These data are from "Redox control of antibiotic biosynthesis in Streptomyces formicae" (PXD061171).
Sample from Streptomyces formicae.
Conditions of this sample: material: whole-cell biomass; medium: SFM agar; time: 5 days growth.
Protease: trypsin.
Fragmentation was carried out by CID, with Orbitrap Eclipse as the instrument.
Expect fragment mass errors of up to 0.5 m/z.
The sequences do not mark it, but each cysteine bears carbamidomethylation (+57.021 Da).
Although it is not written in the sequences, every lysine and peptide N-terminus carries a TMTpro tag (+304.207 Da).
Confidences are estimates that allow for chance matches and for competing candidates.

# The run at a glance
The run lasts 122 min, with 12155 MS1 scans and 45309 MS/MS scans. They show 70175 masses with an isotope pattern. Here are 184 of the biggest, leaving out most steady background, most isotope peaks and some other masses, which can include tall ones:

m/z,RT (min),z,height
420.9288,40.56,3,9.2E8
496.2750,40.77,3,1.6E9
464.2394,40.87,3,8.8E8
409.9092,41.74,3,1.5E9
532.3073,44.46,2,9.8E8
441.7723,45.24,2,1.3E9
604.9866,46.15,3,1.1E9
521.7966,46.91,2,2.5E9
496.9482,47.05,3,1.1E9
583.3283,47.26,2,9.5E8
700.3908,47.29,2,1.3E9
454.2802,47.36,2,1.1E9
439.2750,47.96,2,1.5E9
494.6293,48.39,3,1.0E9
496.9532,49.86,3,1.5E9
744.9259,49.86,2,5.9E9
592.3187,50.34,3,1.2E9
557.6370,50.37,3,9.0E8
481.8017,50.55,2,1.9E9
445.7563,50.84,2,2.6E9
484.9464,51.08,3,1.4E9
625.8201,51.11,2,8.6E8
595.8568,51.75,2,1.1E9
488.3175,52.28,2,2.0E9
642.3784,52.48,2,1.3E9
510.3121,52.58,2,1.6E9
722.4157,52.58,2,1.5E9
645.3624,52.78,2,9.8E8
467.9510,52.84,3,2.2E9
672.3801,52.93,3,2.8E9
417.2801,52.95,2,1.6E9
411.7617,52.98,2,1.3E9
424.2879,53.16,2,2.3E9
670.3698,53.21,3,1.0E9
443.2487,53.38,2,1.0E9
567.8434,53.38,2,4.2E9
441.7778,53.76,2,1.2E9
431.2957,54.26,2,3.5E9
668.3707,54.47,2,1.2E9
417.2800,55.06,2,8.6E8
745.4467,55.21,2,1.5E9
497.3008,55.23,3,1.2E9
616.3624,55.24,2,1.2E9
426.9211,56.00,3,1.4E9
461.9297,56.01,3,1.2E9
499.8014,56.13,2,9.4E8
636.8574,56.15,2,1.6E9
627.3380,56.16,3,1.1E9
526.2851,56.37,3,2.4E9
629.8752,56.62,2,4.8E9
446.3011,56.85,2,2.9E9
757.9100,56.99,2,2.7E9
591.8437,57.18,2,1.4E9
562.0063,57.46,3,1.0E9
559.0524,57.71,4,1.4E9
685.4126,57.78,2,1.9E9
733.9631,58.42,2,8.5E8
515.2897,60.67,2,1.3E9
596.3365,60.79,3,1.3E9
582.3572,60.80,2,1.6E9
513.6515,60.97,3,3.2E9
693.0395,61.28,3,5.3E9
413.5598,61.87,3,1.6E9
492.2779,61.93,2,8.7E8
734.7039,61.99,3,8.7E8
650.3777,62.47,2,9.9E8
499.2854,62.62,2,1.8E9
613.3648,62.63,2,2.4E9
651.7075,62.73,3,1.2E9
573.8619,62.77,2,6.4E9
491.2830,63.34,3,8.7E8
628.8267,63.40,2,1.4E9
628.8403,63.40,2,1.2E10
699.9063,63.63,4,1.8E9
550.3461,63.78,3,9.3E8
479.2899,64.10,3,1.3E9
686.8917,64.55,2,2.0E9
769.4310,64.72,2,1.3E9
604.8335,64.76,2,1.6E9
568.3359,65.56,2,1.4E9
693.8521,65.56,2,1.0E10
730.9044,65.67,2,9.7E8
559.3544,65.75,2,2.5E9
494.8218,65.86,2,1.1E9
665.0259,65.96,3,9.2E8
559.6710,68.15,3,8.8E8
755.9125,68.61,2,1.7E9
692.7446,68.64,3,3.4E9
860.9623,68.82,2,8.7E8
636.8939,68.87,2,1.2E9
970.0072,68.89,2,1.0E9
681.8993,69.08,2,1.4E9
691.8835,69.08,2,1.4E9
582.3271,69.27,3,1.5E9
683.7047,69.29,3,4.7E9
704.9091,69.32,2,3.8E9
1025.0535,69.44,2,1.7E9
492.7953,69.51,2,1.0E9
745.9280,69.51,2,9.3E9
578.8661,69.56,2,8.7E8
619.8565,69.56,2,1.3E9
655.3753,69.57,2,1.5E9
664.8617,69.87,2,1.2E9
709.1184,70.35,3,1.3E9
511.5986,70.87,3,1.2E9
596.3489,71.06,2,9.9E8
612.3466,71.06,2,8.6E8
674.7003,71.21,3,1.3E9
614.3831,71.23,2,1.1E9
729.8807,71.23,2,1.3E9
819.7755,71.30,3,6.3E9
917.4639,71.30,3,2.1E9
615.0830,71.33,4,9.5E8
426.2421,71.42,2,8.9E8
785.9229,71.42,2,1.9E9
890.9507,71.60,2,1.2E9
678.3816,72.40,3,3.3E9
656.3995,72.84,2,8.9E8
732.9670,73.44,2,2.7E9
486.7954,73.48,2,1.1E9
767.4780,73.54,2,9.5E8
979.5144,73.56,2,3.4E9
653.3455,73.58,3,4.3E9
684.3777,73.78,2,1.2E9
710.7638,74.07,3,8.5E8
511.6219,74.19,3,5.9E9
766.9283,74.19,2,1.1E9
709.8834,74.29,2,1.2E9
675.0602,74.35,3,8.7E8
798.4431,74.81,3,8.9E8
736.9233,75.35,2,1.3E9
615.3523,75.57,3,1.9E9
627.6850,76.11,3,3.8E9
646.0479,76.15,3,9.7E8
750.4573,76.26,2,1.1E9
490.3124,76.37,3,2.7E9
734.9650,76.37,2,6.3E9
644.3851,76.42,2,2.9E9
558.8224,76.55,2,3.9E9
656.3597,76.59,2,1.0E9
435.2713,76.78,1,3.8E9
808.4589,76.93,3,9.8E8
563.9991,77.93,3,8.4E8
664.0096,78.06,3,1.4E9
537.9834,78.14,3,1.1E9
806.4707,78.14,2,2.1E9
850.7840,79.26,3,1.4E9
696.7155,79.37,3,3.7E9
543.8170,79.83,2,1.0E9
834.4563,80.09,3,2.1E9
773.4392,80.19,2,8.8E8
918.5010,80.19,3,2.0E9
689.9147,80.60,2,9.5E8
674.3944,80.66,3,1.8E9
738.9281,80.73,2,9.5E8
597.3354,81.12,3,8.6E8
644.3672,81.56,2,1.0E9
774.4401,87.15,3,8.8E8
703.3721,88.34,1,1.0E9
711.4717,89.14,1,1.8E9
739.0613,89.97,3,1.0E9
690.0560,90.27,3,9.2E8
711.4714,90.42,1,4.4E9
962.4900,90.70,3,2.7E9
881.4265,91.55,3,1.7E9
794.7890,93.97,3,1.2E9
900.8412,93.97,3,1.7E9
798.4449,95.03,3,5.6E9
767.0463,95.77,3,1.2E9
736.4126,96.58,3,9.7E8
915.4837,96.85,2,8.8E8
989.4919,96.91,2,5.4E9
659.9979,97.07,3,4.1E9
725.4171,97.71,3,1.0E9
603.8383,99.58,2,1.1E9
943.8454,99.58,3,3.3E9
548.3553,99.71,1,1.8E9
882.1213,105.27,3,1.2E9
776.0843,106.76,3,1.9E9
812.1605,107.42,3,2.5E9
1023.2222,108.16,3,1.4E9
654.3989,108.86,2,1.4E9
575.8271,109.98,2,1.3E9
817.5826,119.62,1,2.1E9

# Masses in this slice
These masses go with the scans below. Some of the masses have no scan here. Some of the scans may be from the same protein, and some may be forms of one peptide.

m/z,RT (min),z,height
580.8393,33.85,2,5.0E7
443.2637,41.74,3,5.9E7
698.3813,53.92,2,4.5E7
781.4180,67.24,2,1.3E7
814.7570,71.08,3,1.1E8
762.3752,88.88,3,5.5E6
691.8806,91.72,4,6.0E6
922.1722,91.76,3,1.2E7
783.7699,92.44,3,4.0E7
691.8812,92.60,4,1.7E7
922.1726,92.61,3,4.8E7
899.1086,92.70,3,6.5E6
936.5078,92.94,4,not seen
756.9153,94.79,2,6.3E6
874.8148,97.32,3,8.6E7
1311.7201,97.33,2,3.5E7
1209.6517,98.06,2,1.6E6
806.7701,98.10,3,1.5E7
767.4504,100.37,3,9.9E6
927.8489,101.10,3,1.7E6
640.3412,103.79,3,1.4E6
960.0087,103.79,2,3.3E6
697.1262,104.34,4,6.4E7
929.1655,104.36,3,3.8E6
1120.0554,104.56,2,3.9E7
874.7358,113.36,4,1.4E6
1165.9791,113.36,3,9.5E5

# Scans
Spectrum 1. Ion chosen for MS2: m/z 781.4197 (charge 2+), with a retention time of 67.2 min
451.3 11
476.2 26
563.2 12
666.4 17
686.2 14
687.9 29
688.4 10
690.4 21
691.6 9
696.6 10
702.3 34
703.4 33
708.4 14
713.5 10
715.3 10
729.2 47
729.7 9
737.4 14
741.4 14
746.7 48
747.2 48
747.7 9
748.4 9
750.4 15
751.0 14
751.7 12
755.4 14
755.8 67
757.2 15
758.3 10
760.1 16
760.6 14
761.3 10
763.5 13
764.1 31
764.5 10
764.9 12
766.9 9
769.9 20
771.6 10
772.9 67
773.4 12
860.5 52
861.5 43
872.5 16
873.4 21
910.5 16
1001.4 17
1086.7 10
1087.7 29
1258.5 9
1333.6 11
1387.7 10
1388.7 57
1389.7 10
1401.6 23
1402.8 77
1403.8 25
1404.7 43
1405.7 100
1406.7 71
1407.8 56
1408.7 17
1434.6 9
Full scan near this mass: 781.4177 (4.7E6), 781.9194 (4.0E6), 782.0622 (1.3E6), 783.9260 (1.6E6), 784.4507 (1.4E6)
Fragment matches: y3 = 476.2 | y5 = 702.3 | y7 = 872.5 | b4 = 690.4 | b6 = 860.5 | b8 = 1086.7 | b10 = 1387.7 | parent-18(2+) = 772.9 | b4+i = 691.6
Top candidate: GTVQGLPEWDR
Assignment confidence: 95%
Lower-ranked matches: none close

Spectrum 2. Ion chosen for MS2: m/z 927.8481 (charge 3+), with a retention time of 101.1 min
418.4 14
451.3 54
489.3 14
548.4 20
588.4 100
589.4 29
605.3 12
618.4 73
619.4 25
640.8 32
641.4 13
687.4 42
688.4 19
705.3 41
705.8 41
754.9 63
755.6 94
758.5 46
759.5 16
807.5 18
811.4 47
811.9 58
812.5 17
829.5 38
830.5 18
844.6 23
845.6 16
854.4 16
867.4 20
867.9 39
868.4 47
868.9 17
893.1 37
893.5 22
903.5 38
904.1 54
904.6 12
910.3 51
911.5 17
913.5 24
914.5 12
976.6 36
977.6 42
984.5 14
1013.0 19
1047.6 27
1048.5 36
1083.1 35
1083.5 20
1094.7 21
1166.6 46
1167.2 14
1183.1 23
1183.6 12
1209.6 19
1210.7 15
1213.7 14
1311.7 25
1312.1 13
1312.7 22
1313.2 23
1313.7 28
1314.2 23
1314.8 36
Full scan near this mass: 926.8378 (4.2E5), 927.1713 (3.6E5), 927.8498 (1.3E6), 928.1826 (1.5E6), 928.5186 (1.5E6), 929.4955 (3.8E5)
Fragment matches: y1 = 451.3 | y2 = 588.4 | y4 = 758.5 | y5 = 829.5 | y6 = 976.6 | y7 = 1047.6 | y19(2+) = 1183.1 | b1 = 418.4 | b2 = 489.3 | b3 = 618.4 | b7 = 1094.7 | b8 = 1209.6 | b10(2+) = 705.8 | b11(2+) = 754.9 | b12(2+) = 811.9 | b13(2+) = 868.4 | b14(2+) = 903.5 | b17(2+) = 1048.5 | b6-18 = 913.5 | y3 or y10(2+) = 687.4 | b5 or y13(2+) = 844.6 | y2+i = 589.4 | b3+i = 619.4 | y4+i = 759.5 | y5+i = 830.5 | b6-18+i = 914.5 | b8+i = 1210.7
Top candidate: LAEPESYDAEVLLAFAAVHK
Assignment confidence: 99%
Lower-ranked matches: none close

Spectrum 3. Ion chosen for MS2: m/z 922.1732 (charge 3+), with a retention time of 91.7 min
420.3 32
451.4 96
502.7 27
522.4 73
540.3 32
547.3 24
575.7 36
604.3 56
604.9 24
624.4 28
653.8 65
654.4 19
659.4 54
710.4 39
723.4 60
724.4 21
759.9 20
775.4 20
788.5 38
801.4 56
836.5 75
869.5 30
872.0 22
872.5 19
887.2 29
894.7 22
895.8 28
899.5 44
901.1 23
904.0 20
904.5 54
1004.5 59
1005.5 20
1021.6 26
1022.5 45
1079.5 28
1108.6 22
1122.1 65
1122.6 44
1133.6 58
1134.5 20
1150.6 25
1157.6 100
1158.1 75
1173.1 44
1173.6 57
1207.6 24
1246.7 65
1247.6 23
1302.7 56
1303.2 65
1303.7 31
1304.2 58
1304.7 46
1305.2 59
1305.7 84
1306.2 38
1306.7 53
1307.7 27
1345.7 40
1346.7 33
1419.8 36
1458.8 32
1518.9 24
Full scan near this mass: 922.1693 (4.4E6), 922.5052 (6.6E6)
Fragment matches: y1 = 451.4 | y2 = 522.4 | y3 = 659.4 | y4 = 788.5 | y6 = 1004.5 | y7 = 1133.6 | y8 = 1246.7 | y9 = 1345.7 | y10 = 1458.8 | y17(2+) = 1021.6 | y20(2+) = 1173.6 | b1 = 420.3 | b3 = 624.4 | b4 = 723.4 | b5 = 836.5 | b7 = 1022.5 | b8 = 1079.5 | b9 = 1150.6 | b10 = 1207.6 | b10(2+) = 604.3 | b11(2+) = 653.8 | b12 = 1419.8 | b12(2+) = 710.4 | b13 = 1518.9 | b13(2+) = 759.9 | b19(2+) = 1122.1 | b20(2+) = 1157.6 | y14(2+) or b15-18(2+) = 872.0 | b4+i = 724.4 | y6+i = 1005.5 | y7+i = 1134.5 | y8+i = 1247.6 | y9+i = 1346.7
Top candidate: N(deam)GFVLGEGAGVIVLESEEHAK
Assignment confidence: 95%
Lower-ranked matches: none close

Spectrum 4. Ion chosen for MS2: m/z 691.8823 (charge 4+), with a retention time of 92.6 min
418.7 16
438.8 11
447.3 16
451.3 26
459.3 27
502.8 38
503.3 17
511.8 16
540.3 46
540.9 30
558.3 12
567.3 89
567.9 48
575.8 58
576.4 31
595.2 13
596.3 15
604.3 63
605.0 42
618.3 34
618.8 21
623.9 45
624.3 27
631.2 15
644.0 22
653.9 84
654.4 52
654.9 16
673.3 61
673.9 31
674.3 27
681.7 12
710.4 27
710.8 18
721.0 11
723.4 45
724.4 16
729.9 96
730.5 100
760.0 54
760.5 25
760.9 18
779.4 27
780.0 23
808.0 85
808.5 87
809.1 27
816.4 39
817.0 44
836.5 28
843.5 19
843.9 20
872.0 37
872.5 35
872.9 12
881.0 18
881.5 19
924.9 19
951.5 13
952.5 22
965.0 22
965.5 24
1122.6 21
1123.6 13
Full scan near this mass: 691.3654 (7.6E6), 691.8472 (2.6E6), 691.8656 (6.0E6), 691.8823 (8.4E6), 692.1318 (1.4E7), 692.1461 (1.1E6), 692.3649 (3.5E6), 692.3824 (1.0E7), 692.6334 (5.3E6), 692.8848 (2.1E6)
The same neutral mass as scan 3, in a different charge state. The peaks in common include that scan's b3, b4, b5, b10(2+), b11(2+), b12(2+), b13(2+) and y1.
Fragment matches: y1 = 451.3 | y10(2+) = 729.9 | y11(2+) = 779.4 | y12(2+) = 808.0 | y13(2+) = 843.9 | y14(2+) = 872.0 | y16(2+) = 965.5 | y16(3+) = 644.0 | y17(3+) = 681.7 | b3 = 624.3 | b4 = 723.4 | b5 = 836.5 | b10(2+) = 604.3 | b11(2+) = 653.9 | b12(2+) = 710.4 | b13(2+) = 760.0 | b14(2+) = 817.0 | b15(2+) = 881.0 | a3 = 596.3 | b2-18 or y5(2+) = 459.3 | b19(2+) or a9 = 1122.6 | b4+i = 724.4
Top candidate: N(deam)GFVLGEGAGVIVLESEEHAK
Assignment confidence: 95%
Lower-ranked matches: none close

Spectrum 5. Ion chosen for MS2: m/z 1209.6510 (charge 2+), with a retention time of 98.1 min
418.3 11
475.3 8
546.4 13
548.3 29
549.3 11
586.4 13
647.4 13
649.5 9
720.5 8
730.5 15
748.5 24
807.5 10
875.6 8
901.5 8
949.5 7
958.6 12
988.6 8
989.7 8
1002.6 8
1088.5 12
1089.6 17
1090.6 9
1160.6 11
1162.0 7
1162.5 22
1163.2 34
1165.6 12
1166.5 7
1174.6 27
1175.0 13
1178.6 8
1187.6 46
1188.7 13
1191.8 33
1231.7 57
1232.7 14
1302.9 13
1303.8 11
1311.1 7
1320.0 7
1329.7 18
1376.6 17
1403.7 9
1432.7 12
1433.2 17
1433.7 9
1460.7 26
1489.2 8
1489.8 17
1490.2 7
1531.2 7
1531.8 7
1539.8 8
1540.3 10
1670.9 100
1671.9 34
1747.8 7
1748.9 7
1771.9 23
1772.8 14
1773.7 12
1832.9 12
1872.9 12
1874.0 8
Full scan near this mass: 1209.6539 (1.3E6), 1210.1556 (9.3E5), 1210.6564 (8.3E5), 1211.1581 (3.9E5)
Fragment matches: y6 = 586.4 | y8 = 901.5 | y9 = 1002.6 | y10 = 1089.6 | y11 = 1160.6 | y12 = 1231.7 | y14 = 1403.7 | y15 = 1460.7 | y17 = 1670.9 | y18 = 1771.9 | y19 = 1872.9 | b1 = 418.3 | b2 = 475.3 | b3 = 546.4 | b4 = 647.4 | b5 = 748.5 | b7 = 958.6 | b10 = 1187.6 | b16 = 1832.9 | b5-18 = 730.5 | a5 = 720.5 | b12 or y13-17 = 1329.7 | y10+i = 1090.6 | b10+i = 1188.7 | y12+i = 1232.7 | y17+i = 1671.9 | y18+i = 1772.8 | y19+i = 1874.0
Top candidate: IGATTPLGGDAASTWEGLLAGR
Assignment confidence: 99%
Lower-ranked matches: none close

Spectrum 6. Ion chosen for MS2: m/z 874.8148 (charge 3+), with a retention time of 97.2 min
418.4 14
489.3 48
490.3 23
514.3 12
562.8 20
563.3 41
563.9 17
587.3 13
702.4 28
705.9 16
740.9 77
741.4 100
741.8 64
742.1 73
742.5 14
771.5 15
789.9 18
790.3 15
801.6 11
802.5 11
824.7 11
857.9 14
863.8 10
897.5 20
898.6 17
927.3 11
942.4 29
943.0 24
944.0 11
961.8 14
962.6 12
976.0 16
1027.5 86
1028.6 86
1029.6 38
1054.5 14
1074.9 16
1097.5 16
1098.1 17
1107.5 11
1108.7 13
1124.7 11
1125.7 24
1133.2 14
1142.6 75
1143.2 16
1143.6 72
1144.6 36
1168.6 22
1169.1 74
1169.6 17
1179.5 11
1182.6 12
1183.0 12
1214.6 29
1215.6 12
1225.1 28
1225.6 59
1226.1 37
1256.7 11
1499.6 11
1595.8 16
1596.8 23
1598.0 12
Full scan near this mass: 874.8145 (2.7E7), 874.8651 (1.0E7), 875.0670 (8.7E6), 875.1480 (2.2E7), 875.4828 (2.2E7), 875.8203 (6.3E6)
Fragment matches: y5 = 587.3 | y6 = 702.4 | y7 = 801.6 | y9 = 1027.5 | y9(2+) = 514.3 | y10 = 1142.6 | y15(2+) = 863.8 | b1 = 418.4 | b2 = 489.3 | b6 = 897.5 | b8 = 1124.7 | b11(2+) = 740.9 | b12 = 1595.8 | b19(2+) = 1168.6 | b20(2+) = 1225.1 | y10-18(2+) or b8(2+) = 562.8
Top candidate: IAPPTINIENLDPEVDADIIR
Assignment confidence: 90%
Lower-ranked matches: none close

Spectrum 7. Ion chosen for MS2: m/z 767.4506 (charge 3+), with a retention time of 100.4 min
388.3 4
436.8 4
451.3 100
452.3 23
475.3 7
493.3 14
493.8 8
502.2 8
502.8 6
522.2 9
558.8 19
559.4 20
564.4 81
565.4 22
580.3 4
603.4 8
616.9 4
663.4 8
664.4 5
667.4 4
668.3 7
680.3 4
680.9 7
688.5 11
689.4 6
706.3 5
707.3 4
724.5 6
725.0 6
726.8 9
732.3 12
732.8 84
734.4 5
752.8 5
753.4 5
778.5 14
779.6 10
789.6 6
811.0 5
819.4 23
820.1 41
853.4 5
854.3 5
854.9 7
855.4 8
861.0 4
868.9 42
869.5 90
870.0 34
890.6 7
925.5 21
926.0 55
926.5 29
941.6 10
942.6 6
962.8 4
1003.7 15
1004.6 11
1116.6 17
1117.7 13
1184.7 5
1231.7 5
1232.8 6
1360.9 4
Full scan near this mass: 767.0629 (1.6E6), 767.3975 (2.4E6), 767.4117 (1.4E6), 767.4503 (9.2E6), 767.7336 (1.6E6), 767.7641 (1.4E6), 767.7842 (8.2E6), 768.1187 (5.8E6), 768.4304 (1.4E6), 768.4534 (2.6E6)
Fragment matches: y1 = 451.3 | y2 = 564.4 | y3 = 663.4 | y4 = 778.5 | y5 = 941.6 | y7 = 1184.7 | b2 = 475.3 | b5 = 688.5 | b6 = 789.6 | b7 = 890.6 | b8 = 1003.7 | b8(2+) = 502.2 | b9 = 1116.6 | b9(2+) = 558.8 | b10 = 1231.7 | b11(2+) = 680.3 | b13(2+) = 819.4 | b14(2+) = 869.5 | b15(2+) = 926.0 | b8-18(2+) = 493.3 | y1+i = 452.3 | y2+i = 565.4 | y3+i = 664.4 | b5+i = 689.4 | y5+i = 942.6 | b8+i = 1004.6 | b9+i = 1117.7
Top candidate: GIGGVTTLLDQYDVLK
Assignment confidence: 99%
Lower-ranked matches: none close

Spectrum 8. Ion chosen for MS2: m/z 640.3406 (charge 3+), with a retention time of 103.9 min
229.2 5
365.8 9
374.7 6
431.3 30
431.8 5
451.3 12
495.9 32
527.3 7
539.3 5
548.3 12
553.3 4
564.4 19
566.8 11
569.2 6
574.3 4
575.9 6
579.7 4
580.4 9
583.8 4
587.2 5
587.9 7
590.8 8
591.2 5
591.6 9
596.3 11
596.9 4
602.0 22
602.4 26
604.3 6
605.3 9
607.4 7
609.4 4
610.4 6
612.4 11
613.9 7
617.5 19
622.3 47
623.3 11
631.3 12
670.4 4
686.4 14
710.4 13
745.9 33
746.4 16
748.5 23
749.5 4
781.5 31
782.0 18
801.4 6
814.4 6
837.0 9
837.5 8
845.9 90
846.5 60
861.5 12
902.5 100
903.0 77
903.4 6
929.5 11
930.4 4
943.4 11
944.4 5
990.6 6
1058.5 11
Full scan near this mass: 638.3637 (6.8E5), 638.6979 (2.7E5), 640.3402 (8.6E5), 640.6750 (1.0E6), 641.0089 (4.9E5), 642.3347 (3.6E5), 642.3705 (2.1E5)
Fragment matches: y2 = 229.2 | y6 = 686.4 | y7 = 801.4 | y8 = 929.5 | y9 = 1058.5 | b3 = 548.3 | b5 = 748.5 | b6 = 861.5 | b7 = 990.6 | b7(2+) = 495.9 | b10(2+) = 710.4 | b11(2+) = 745.9 | b12(2+) = 781.5 | b13(2+) = 845.9 | b14(2+) = 902.5 | b13-18(2+) = 837.0 | a4 = 607.4 | b2-18 or b6(2+) = 431.3 | b9(2+) or b4-18 = 617.5 | b5+i = 749.5 | y8+i = 930.4
Top candidate: SGVSLLEQDWAAELP
Assignment confidence: 90%
Lower-ranked matches: none close

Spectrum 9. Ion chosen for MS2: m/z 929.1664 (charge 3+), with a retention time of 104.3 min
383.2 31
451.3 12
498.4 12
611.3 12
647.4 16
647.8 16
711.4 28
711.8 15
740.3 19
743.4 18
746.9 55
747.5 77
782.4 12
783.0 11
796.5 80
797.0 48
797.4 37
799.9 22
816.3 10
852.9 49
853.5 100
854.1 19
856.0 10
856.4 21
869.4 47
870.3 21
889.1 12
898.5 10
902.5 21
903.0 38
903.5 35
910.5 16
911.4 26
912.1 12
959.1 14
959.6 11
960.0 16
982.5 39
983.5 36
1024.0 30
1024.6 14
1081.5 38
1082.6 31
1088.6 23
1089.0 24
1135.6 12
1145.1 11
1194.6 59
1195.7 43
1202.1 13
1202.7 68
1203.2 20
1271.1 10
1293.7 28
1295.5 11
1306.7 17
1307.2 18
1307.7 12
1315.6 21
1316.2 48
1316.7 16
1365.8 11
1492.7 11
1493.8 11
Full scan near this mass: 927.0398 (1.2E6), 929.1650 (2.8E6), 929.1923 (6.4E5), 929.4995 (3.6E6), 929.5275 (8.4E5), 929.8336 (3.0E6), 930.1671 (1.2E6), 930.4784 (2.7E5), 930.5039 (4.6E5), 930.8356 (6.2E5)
Fragment matches: y3 = 383.2 | y5 = 611.3 | y6 = 740.3 | y7 = 869.4 | y8 = 982.5 | y9 = 1081.5 | y10 = 1194.6 | b11(2+) = 711.4 | b13(2+) = 796.5 | b14(2+) = 852.9 | b15(2+) = 903.0 | b16(2+) = 959.1 | b17(2+) = 1024.0 | b18(2+) = 1088.6 | b19(2+) = 1145.1 | b20(2+) = 1202.1 | b21(2+) = 1271.1 | b19-18(2+) = 1135.6 | y11(2+) or b9(2+) = 647.4 | y14(2+) or b12(2+) = 746.9 | b9 or y11 = 1293.7 | b12 or y14 = 1492.7 | y7+i = 870.3 | y9+i = 1082.6 | y10+i = 1195.7
Top candidate: DRDGFVLGEGAAVLVLEELDHAR
Assignment confidence: 99%
Lower-ranked matches: none close

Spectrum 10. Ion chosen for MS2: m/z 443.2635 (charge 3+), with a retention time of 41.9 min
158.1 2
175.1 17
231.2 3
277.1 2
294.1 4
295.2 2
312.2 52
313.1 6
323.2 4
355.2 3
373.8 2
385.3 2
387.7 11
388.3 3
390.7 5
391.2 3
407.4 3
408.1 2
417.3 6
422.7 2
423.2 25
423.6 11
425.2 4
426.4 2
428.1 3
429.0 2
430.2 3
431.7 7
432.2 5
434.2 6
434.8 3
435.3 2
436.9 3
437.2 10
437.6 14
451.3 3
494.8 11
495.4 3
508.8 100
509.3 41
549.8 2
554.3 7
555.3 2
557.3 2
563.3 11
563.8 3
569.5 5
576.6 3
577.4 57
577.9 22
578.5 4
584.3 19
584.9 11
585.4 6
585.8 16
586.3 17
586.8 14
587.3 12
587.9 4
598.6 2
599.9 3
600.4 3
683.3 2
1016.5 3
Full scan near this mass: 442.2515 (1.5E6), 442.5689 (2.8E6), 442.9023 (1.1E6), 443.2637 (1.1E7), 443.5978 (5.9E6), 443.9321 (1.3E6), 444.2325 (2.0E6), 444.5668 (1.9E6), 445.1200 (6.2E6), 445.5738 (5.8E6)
Fragment matches: y1 = 175.1 | y2 = 312.2 | y4 = 554.3 | y5 = 683.3 | y7(2+) = 434.2 | b4(2+) = 387.7 | b6 = 1016.5 | b6(2+) = 508.8 | b7(2+) = 577.4 | y1-17 = 158.1 | y2-18 = 294.1 | y3-18 = 423.2 | parent-18(3+) = 437.6 | y4+i = 555.3
Top candidate: RLAEIEHR
Assignment confidence: 99%
Lower-ranked matches: none close

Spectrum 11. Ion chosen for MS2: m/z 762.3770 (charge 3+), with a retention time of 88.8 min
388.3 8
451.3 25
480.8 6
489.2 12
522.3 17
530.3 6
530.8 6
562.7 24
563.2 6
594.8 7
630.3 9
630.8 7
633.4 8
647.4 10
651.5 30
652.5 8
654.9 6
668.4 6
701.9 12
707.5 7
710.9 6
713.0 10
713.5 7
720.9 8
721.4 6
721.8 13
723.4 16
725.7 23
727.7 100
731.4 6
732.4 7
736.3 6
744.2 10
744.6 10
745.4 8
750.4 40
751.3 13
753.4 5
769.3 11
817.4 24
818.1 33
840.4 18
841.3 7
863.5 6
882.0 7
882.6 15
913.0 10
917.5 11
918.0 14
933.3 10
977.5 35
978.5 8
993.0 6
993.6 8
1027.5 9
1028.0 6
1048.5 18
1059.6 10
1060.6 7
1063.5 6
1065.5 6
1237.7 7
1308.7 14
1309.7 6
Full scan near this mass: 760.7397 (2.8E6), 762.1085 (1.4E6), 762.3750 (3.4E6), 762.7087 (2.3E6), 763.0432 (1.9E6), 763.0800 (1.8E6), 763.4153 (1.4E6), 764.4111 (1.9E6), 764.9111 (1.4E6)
Fragment matches: y5 = 668.4 | y6 = 769.3 | y7 = 840.4 | y8 = 977.5 | y8(2+) = 489.2 | y9 = 1048.5 | y10(3+) = 388.3 | y11 = 1308.7 | b4 = 750.4 | b5 = 863.5 | b8 = 1237.7 | b10(2+) = 723.4 | b15(2+) = 1027.5 | b4-18 = 732.4 | y7+i = 841.3 | y8+i = 978.5 | y11+i = 1309.7
Top candidate: ACVDLNFLAHATFCEGR
Assignment confidence: 99%
Lower-ranked matches: none close

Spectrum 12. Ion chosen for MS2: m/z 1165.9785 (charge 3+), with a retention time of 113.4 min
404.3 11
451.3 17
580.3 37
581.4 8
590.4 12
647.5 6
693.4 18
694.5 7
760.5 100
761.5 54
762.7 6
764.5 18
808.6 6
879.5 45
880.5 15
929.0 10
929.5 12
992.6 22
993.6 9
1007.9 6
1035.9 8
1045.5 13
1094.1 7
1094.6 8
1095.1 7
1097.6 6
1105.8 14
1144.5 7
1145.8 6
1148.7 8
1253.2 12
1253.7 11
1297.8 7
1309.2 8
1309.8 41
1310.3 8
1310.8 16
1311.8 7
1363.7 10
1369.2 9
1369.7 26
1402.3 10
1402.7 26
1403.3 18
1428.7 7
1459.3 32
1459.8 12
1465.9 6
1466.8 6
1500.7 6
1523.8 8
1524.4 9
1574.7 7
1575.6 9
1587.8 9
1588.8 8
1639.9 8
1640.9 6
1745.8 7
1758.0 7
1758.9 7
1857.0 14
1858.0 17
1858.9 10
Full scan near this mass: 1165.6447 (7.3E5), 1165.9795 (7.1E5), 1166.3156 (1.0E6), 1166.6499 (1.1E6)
Fragment matches: y1 = 451.3 | y2 = 580.3 | y3 = 693.4 | y4 = 764.5 | y5 = 879.5 | y6 = 992.6 | y7 = 1105.8 | y9 = 1309.8 | y11 = 1465.9 | y13 = 1639.9 | b1 = 404.3 | b3 = 590.4 | b4 = 647.5 | b5 = 760.5 | b14 = 1758.0 | b15 = 1857.0 | b15(2+) = 929.0 | b19(2+) = 1094.1 | b22(2+) = 1253.2 | b23(2+) = 1309.2 | b25(2+) = 1402.7 | y2+i = 581.4 | y3+i = 694.5 | b5+i = 761.5 | y5+i = 880.5 | y6+i = 993.6 | y11+i = 1466.8 | y13+i = 1640.9 | b14+i = 1758.9 | b15+i = 1858.0
Top candidate: VSVGLPPNVEQADFVSSGVFGLIDAIEK
Assignment confidence: 99%
Lower-ranked matches: none close

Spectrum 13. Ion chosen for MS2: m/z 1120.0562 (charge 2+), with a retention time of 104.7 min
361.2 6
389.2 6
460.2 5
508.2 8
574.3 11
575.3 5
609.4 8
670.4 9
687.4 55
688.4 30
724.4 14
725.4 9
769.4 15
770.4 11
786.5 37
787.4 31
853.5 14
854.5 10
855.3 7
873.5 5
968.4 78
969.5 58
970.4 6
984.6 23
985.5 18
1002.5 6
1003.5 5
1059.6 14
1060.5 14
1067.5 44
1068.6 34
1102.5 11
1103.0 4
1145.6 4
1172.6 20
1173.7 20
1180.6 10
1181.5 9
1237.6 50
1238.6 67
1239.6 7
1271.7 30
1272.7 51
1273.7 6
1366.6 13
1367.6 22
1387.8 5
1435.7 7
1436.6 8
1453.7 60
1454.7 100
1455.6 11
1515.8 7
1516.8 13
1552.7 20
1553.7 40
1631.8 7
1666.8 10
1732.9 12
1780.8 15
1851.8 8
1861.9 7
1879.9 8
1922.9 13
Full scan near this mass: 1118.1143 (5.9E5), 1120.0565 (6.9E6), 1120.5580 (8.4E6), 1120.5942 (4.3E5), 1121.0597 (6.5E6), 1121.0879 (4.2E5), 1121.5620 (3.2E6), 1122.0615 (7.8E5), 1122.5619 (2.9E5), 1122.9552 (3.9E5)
Fragment matches: none
Top candidate: unassigned

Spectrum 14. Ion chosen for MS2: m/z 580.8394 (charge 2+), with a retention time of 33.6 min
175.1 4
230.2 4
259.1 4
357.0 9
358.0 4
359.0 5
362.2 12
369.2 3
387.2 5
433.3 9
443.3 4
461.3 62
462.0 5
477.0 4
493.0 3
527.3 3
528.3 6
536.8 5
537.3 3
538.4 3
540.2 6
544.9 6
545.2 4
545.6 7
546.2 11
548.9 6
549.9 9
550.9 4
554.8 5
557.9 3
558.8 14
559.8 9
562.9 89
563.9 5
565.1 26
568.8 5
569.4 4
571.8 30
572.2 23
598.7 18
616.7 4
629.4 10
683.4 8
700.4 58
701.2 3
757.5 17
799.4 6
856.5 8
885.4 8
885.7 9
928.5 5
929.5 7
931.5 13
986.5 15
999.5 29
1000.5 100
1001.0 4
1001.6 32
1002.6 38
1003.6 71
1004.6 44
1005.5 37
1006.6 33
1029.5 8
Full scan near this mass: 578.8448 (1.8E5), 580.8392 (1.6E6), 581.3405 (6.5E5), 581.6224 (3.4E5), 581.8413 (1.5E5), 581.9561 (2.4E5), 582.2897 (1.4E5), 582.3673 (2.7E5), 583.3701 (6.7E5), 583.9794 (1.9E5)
Fragment matches: y1 = 175.1 | y6 = 700.4 | y7 = 799.4 | b1 = 362.2 | b2 = 461.3 | b4 = 629.4 | b5 = 757.5 | b6 = 885.4 | b7 = 986.5 | y2-17 = 259.1 | y3-17 = 387.2 | y6-17 = 683.4 | b2-18 = 443.3 | a2 = 433.3 | parent-18(2+) = 571.8
Top candidate: GVPAQQTR
Assignment confidence: 99%
Lower-ranked matches: none close

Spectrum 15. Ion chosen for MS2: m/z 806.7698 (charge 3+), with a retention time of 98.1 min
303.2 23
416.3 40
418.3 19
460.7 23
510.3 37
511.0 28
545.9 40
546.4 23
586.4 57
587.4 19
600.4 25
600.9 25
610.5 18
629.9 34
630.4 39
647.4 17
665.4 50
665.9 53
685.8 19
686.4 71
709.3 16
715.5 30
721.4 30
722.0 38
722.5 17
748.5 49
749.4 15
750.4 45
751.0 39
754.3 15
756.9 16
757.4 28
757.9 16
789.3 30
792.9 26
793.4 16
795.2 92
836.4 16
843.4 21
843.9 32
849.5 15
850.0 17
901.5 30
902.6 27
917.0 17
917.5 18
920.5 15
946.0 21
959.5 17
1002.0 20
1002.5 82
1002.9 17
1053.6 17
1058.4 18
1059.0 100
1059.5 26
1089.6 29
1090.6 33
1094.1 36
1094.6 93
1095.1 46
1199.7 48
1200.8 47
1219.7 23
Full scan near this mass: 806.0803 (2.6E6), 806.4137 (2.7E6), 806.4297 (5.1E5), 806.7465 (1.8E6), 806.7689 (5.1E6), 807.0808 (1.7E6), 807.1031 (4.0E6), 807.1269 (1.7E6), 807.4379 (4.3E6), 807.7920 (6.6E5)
Same neutral mass as scan 5, in a different charge state and at about the same time. Shared peaks include that scan's b1, b3, b4, b5, y6, y8, y9 and y10.
Fragment matches: y3 = 303.2 | y4 = 416.3 | y6 = 586.4 | y7 = 715.5 | y8 = 901.5 | y9 = 1002.5 | y10 = 1089.6 | y17(2+) = 836.4 | b1 = 418.3 | b3 = 546.4 | b4 = 647.4 | b5 = 748.5 | b11(2+) = 629.9 | b12(2+) = 665.4 | b16(2+) = 917.0 | b17(2+) = 946.0 | b18(2+) = 1002.0 | b19(2+) = 1059.0 | b20(2+) = 1094.1 | b14-18(2+) = 750.4 | b15-18(2+) = 843.4 | y6+i = 587.4 | b5+i = 749.4
Top candidate: IGATTPLGGDAASTWEGLLAGR
Assignment confidence: 99%
Lower-ranked matches: none close

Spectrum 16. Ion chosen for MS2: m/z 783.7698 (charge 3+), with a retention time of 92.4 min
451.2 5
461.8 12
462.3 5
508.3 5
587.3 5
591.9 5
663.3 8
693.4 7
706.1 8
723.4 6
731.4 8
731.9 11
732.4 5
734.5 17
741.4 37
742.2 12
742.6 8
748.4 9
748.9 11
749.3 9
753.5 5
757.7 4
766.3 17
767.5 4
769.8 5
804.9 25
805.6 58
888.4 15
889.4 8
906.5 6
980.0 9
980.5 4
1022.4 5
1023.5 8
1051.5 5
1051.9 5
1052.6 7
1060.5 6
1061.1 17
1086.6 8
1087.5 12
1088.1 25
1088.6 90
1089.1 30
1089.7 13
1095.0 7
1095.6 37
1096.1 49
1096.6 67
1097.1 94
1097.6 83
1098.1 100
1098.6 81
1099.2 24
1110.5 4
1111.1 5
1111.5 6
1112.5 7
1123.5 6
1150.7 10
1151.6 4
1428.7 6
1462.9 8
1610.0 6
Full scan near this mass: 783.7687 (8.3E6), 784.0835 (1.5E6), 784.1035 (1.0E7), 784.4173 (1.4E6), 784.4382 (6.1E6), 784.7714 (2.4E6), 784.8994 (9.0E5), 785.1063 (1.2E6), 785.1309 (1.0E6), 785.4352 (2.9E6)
Fragment matches: y5(2+) = 461.8 | y6 = 1051.5 | y7 = 1150.7 | y10(2+) = 731.9 | y11(2+) = 804.9 | y14(2+) = 980.0 | b4 = 741.4 | b5 = 888.4 | b7 = 1086.6 | b14(2+) = 1088.1 | b4-18 = 723.4 | b11-18(2+) = 748.9 | b4+i = 742.2 | b5+i = 889.4 | y7+i = 1151.6
Top candidate: SFSDFPTIVESIKDR
Assignment confidence: 90%
Lower-ranked matches: none close

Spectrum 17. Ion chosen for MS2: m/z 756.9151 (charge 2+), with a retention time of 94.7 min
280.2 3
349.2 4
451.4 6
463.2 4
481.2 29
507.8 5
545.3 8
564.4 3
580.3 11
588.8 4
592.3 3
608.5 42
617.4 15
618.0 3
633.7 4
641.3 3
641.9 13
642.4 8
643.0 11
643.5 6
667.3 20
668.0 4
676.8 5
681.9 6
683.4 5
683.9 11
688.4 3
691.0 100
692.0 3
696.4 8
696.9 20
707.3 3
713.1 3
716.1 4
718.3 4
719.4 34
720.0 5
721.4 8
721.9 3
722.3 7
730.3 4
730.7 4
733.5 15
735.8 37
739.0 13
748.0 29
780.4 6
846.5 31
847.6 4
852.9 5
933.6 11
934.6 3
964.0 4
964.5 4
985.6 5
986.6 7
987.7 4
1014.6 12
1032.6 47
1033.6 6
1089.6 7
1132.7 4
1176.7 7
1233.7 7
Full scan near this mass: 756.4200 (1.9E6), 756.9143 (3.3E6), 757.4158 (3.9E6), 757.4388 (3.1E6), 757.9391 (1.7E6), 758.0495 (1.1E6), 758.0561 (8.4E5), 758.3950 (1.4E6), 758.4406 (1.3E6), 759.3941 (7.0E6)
Fragment matches: y3 = 280.2 | y6 = 481.2 | y7 = 580.3 | y8 = 667.3 | y9 = 780.4 | b4 = 733.5 | b5 = 846.5 | b6 = 933.6 | b7 = 1032.6 | b8 = 1089.6 | b9 = 1176.7 | b10 = 1233.7 | y6-18 = 463.2 | b3-17 = 617.4 | b7-18 = 1014.6 | parent-18(2+) = 748.0 | b5+i = 847.6 | b6+i = 934.6 | b7+i = 1033.6
Top candidate: LDTVLSVGSGFGG
Assignment confidence: 99%
Lower-ranked matches: none close

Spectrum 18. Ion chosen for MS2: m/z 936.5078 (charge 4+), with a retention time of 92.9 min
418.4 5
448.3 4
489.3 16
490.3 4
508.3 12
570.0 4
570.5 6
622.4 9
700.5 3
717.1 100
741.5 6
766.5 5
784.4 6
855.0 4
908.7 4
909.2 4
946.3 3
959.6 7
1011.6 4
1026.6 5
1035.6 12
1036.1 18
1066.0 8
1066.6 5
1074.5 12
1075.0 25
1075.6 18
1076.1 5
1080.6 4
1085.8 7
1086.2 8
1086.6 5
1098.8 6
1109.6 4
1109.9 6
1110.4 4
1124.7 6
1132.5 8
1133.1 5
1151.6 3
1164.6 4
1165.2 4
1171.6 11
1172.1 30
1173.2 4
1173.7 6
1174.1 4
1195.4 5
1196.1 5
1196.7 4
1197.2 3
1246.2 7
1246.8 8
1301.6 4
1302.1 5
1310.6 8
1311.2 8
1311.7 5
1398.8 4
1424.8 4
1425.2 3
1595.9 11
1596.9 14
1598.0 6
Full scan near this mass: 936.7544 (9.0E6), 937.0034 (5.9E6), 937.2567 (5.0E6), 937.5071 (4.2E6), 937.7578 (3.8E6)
Relative to scan 6, the neutral mass is about 1120.58 Da heavier. The peaks in common include that scan's b1, b2, b8 and b12. Shifted by that mass, divided by the ion's charge: scan 6's y9(2+) to 1075.0 (y19(2+) here).
Fragment matches: y8(2+) = 448.3 | y19(2+) = 1075.0 | y19(3+) = 717.1 | y23(2+) = 1310.6 | b1 = 418.4 | b2 = 489.3 | b5 = 784.4 | b7 = 1011.6 | b8 = 1124.7 | b12 = 1595.9 | b23(2+) = 1424.8 | b29(3+) = 1171.6 | b5-18 = 766.5 | b2+i = 490.3 | b12+i = 1596.9
Top candidate: IAPPTINIENLDPEVDADIIRDEARPLPEGR
Assignment confidence: 90%
Lower-ranked matches: none close

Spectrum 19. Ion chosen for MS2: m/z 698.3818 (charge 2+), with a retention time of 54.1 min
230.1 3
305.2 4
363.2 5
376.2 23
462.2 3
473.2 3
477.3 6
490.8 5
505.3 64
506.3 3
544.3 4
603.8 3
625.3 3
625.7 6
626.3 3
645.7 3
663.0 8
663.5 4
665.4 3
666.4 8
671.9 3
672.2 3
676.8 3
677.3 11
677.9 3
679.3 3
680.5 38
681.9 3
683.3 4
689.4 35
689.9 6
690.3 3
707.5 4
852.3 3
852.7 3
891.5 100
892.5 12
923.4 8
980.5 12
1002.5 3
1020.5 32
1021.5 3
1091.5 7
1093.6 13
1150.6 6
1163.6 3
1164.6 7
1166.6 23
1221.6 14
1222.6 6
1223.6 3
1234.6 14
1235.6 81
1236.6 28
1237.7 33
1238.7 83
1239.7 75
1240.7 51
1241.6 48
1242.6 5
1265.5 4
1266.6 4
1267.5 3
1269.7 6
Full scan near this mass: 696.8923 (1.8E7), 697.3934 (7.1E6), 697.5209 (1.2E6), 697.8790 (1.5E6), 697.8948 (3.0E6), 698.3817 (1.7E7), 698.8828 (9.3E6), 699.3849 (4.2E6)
Fragment matches: y5 = 473.2 | y6 = 544.3 | y7 = 707.5 | y9 = 891.5 | y10 = 1020.5 | b1 = 376.2 | b2 = 505.3 | b5 = 852.3 | b6 = 923.4 | b7 = 980.5 | b8 = 1093.6 | b9 = 1150.6 | b10 = 1221.6 | y10-18 = 1002.5 | a2 = 477.3 | b2+i = 506.3 | y9+i = 892.5 | y10+i = 1021.5 | b10+i = 1222.6
Top candidate: AEPSYAGLGAR
Assignment confidence: 99%
Lower-ranked matches: none close

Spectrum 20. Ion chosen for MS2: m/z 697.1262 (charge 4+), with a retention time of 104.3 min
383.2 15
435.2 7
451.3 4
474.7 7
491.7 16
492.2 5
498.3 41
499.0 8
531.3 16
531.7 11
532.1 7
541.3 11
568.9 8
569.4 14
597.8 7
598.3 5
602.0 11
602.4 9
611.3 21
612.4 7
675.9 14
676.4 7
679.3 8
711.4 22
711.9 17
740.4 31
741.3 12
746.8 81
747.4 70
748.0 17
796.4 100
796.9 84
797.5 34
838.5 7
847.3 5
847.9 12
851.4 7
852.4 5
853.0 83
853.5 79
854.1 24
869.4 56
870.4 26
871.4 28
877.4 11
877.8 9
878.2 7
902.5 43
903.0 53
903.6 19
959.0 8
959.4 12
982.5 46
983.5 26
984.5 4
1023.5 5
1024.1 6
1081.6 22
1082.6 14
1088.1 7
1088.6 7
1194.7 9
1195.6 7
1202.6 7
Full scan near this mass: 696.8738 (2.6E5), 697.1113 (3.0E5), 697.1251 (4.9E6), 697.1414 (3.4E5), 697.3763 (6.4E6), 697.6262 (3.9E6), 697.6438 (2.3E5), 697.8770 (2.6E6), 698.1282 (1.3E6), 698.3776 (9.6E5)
Same neutral mass as scan 9, in a different charge state and at about the same time. The peaks in common include that scan's b18(2+), y3, y5, y6, y7, y8, y9 and y10.
Fragment matches: y3 = 383.2 | y4 = 498.3 | y5 = 611.3 | y6 = 740.4 | y7 = 869.4 | y7(2+) = 435.2 | y8 = 982.5 | y8(2+) = 491.7 | y9 = 1081.6 | y10 = 1194.7 | y10(2+) = 597.8 | b10(2+) = 675.9 | b11(2+) = 711.4 | b13(2+) = 796.4 | b14(2+) = 853.0 | b15(2+) = 903.0 | b16(2+) = 959.4 | b17(2+) = 1024.1 | b18(2+) = 1088.1 | b22(3+) = 871.4 | y7-18 = 851.4 | b5-18 = 877.4 | y9(2+) or y15(3+) = 541.3 | y14(2+) or b12(2+) = 746.8 | y5+i = 612.4 | y6+i = 741.3 | y7+i = 870.4 | y8+i = 983.5 | y9+i = 1082.6 | y10+i = 1195.6
Top candidate: DRDGFVLGEGAAVLVLEELDHAR
Assignment confidence: 99%
Lower-ranked matches: none close

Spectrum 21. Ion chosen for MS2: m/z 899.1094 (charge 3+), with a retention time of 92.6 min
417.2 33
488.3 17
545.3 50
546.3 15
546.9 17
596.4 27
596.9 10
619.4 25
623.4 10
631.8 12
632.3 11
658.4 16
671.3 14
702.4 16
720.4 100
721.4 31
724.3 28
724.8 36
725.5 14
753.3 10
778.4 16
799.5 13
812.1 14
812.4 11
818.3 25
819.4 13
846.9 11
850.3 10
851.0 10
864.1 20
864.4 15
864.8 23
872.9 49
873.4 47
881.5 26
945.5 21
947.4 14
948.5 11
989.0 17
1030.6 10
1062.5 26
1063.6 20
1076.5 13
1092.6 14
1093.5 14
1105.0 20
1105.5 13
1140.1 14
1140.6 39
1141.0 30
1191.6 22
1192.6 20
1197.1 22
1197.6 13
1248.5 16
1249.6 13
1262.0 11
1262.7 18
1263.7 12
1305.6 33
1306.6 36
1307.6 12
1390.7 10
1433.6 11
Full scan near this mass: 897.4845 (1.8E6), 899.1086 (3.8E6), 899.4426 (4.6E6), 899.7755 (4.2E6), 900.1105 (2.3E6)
Fragment matches: y3 = 417.2 | y4 = 488.3 | y5 = 545.3 | y6 = 658.4 | y7 = 818.3 | y8 = 947.4 | y9 = 1062.5 | y10 = 1248.5 | y11 = 1305.6 | y12 = 1433.6 | b4 = 619.4 | b5 = 720.4 | b8 = 945.5 | b9 = 1092.6 | b10 = 1191.6 | b11 = 1262.7 | b11(2+) = 631.8 | b12 = 1390.7 | b13(2+) = 724.8 | b18(2+) = 1076.5 | b20(2+) = 1140.1 | b21(2+) = 1197.1 | b5-18 = 702.4 | b6-18 = 799.5 | y5+i = 546.3 | b5+i = 721.4 | y7+i = 819.4 | y9+i = 1063.6 | b10+i = 1192.6 | y10+i = 1249.6 | b11+i = 1263.7
Top candidate: GDAATPGAFVAQGWDECLGALER
Assignment confidence: 99%
Lower-ranked matches: none close

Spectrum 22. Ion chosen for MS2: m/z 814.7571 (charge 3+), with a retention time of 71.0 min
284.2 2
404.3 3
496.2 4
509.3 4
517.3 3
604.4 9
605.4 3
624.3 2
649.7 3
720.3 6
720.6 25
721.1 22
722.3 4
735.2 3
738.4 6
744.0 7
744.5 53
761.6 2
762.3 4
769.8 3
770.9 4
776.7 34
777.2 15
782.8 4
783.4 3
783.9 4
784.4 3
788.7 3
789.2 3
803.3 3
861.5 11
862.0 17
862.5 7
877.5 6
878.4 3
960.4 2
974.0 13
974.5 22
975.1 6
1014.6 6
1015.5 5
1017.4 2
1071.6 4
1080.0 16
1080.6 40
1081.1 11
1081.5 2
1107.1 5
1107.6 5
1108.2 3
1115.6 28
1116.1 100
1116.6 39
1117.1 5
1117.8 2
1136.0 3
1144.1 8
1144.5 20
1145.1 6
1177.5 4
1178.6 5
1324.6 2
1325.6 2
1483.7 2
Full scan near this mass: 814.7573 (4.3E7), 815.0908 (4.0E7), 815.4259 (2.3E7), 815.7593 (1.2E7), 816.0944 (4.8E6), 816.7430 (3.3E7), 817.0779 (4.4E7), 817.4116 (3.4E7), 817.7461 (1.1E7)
Fragment matches: y3 = 284.2 | y5 = 496.2 | y6 = 624.3 | y8 = 877.5 | y9 = 1014.6 | y10 = 1177.5 | y11 = 1324.6 | b1 = 404.3 | b2 = 517.3 | b3 = 604.4 | b12(2+) = 862.0 | b14(2+) = 974.5 | b16(2+) = 1080.0 | b16(3+) = 720.6 | b17(2+) = 1115.6 | b17(3+) = 744.5 | b18(3+) = 776.7 | b3+i = 605.4 | y8+i = 878.4 | y9+i = 1015.5 | y11+i = 1325.6
Top candidate: VLSPCVGTFYHRPQPDAPP
Assignment confidence: 99%
Lower-ranked matches: none close

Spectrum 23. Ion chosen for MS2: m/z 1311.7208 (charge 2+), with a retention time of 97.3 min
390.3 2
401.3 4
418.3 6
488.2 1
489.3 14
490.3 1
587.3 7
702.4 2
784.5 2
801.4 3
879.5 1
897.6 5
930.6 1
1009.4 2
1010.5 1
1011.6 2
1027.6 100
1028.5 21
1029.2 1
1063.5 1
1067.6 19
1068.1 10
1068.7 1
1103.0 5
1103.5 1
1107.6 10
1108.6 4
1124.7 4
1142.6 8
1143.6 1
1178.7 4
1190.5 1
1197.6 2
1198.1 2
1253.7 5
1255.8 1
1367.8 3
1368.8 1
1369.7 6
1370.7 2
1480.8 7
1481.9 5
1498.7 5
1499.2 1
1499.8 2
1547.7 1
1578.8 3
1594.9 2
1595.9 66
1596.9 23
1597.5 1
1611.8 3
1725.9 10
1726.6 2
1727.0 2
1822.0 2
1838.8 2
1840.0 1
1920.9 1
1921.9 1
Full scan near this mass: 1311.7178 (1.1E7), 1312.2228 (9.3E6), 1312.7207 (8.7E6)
Same neutral mass as scan 6, at another charge and at about the same time. Shared peaks include that scan's b2, b6, b8, b12, y5, y7, y9 and y10.
Fragment matches: y3 = 401.3 | y5 = 587.3 | y7 = 801.4 | y9 = 1027.6 | y10 = 1142.6 | y12 = 1369.7 | y13 = 1498.7 | y14 = 1611.8 | y15 = 1725.9 | y16 = 1838.8 | y19(2+) = 1067.6 | y20(2+) = 1103.0 | b1 = 418.3 | b2 = 489.3 | b6 = 897.6 | b7 = 1011.6 | b8 = 1124.7 | b9 = 1253.7 | b10 = 1367.8 | b11 = 1480.8 | b12 = 1595.9 | b8-17 = 1107.6 | b12-17 = 1578.8 | a1 = 390.3 | b2+i = 490.3 | y9+i = 1028.5 | b8-17+i = 1108.6 | y10+i = 1143.6 | b10+i = 1368.8 | y12+i = 1370.7 | b11+i = 1481.9 | b12+i = 1596.9 | y16+i = 1840.0
Top candidate: IAPPTINIENLDPEVDADIIR
Assignment confidence: 99%
Lower-ranked matches: none close

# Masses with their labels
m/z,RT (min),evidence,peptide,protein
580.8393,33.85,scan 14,GVPAQQTR,Cellulose-binding protein (A0ABY3WIB8)
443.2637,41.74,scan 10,RLAEIEHR,Cellulose-binding protein (A0ABY3WIB8)
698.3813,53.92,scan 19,AEPSYAGLGAR,Cellulose-binding protein (A0ABY3WIB8)
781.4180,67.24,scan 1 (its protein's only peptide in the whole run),GTVQGLPEWDR,Dihydropteroate synthase (A0A291QD86) (rests on one peptide)
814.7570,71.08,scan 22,VLSPCVGTFYHRPQPDAPP,Biotin carboxyl carrier protein of acetyl-CoA carboxylase (A0A291QJQ9)
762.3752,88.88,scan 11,ACVDLNFLAHATFCEGR,DUF4034 domain-containing protein (A0A291Q4Z6)
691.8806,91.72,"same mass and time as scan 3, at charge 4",N(deam)GFVLGEGAGVIVLESEEHAK,3-oxoacyl-[acyl-carrier-protein] synthase 2 (A0A291Q7I7)
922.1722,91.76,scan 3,N(deam)GFVLGEGAGVIVLESEEHAK,3-oxoacyl-[acyl-carrier-protein] synthase 2 (A0A291Q7I7)
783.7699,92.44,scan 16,SFSDFPTIVESIKDR,Hydrolase in cluster with formaldehyde/S-nitrosomycothiol reductase MscR (A0A291QM78)
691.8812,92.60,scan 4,N(deam)GFVLGEGAGVIVLESEEHAK,3-oxoacyl-[acyl-carrier-protein] synthase 2 (A0A291Q7I7)
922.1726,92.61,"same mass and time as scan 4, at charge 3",N(deam)GFVLGEGAGVIVLESEEHAK,3-oxoacyl-[acyl-carrier-protein] synthase 2 (A0A291Q7I7)
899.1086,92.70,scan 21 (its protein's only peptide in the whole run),GDAATPGAFVAQGWDECLGALER,NrtR-regulated ADP-ribosyl-glycohydrolase DraG (A0A291Q5G8) (rests on one peptide)
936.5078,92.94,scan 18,IAPPTINIENLDPEVDADIIRDEARPLPEGR,3-oxoacyl-[acyl-carrier-protein] synthase 2 (A0A291Q7I7)
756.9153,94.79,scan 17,LDTVLSVGSGFGG,Polyketide beta-ketoacyl synthase (A0A291QJI6)
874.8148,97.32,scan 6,IAPPTINIENLDPEVDADIIR,3-oxoacyl-[acyl-carrier-protein] synthase 2 (A0A291Q7I7)
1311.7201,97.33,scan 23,IAPPTINIENLDPEVDADIIR,3-oxoacyl-[acyl-carrier-protein] synthase 2 (A0A291Q7I7)
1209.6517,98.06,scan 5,IGATTPLGGDAASTWEGLLAGR,3-oxoacyl-[acyl-carrier-protein] synthase 2 (A0A291Q7I7)
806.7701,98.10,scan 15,IGATTPLGGDAASTWEGLLAGR,3-oxoacyl-[acyl-carrier-protein] synthase 2 (A0A291Q7I7)
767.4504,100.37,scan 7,GIGGVTTLLDQYDVLK,3-oxoacyl-[acyl-carrier-protein] synthase 2 (A0A291Q7I7)
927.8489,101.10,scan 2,LAEPESYDAEVLLAFAAVHK,DUF4034 domain-containing protein (A0A291Q4Z6)
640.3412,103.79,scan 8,SGVSLLEQDWAAELP,3-oxoacyl-[acyl-carrier-protein] synthase 2 (A0A291Q7I7)
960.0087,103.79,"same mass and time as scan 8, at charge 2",SGVSLLEQDWAAELP,3-oxoacyl-[acyl-carrier-protein] synthase 2 (A0A291Q7I7)
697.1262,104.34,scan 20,DRDGFVLGEGAAVLVLEELDHAR,Polyketide beta-ketoacyl synthase (A0A291QJI6)
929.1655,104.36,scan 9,DRDGFVLGEGAAVLVLEELDHAR,Polyketide beta-ketoacyl synthase (A0A291QJI6)
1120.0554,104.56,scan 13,unassigned,-
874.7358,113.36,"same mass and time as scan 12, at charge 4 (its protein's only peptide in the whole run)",VSVGLPPNVEQADFVSSGVFGLIDAIEK,RNA polymerase sigma factor (A0A291QH11) (rests on one peptide)
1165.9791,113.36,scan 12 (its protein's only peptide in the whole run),VSVGLPPNVEQADFVSSGVFGLIDAIEK,RNA polymerase sigma factor (A0A291QH11) (rests on one peptide)

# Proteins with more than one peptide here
- Scans 2 and 11: 2 peptides of DUF4034 domain-containing protein (KY5_1539c, A0A291Q4Z6). These scans cover residues 80-99 and 262-278 of its 320 residues.
- Scans 3, 4, 5, 6, 7, 8, 15, 18 and 23: 6 peptides of 3-oxoacyl-[acyl-carrier-protein] synthase 2 (KY5_2468, A0A291Q7I7). These scans cover residues 13-49, 114-129, 234-254 and 368-398 of its 420 residues.
- Scans 9, 17 and 20: 2 peptides of Polyketide beta-ketoacyl synthase (KY5_6669c, A0A291QJI6). These scans cover residues 231-253 and 395-407 of its 420 residues.
- Scans 10, 14 and 19: 3 peptides of Cellulose-binding protein (J4032_07335, A0ABY3WIB8). These scans cover residues 64-74, 202-209 and 305-312 of its 312 residues.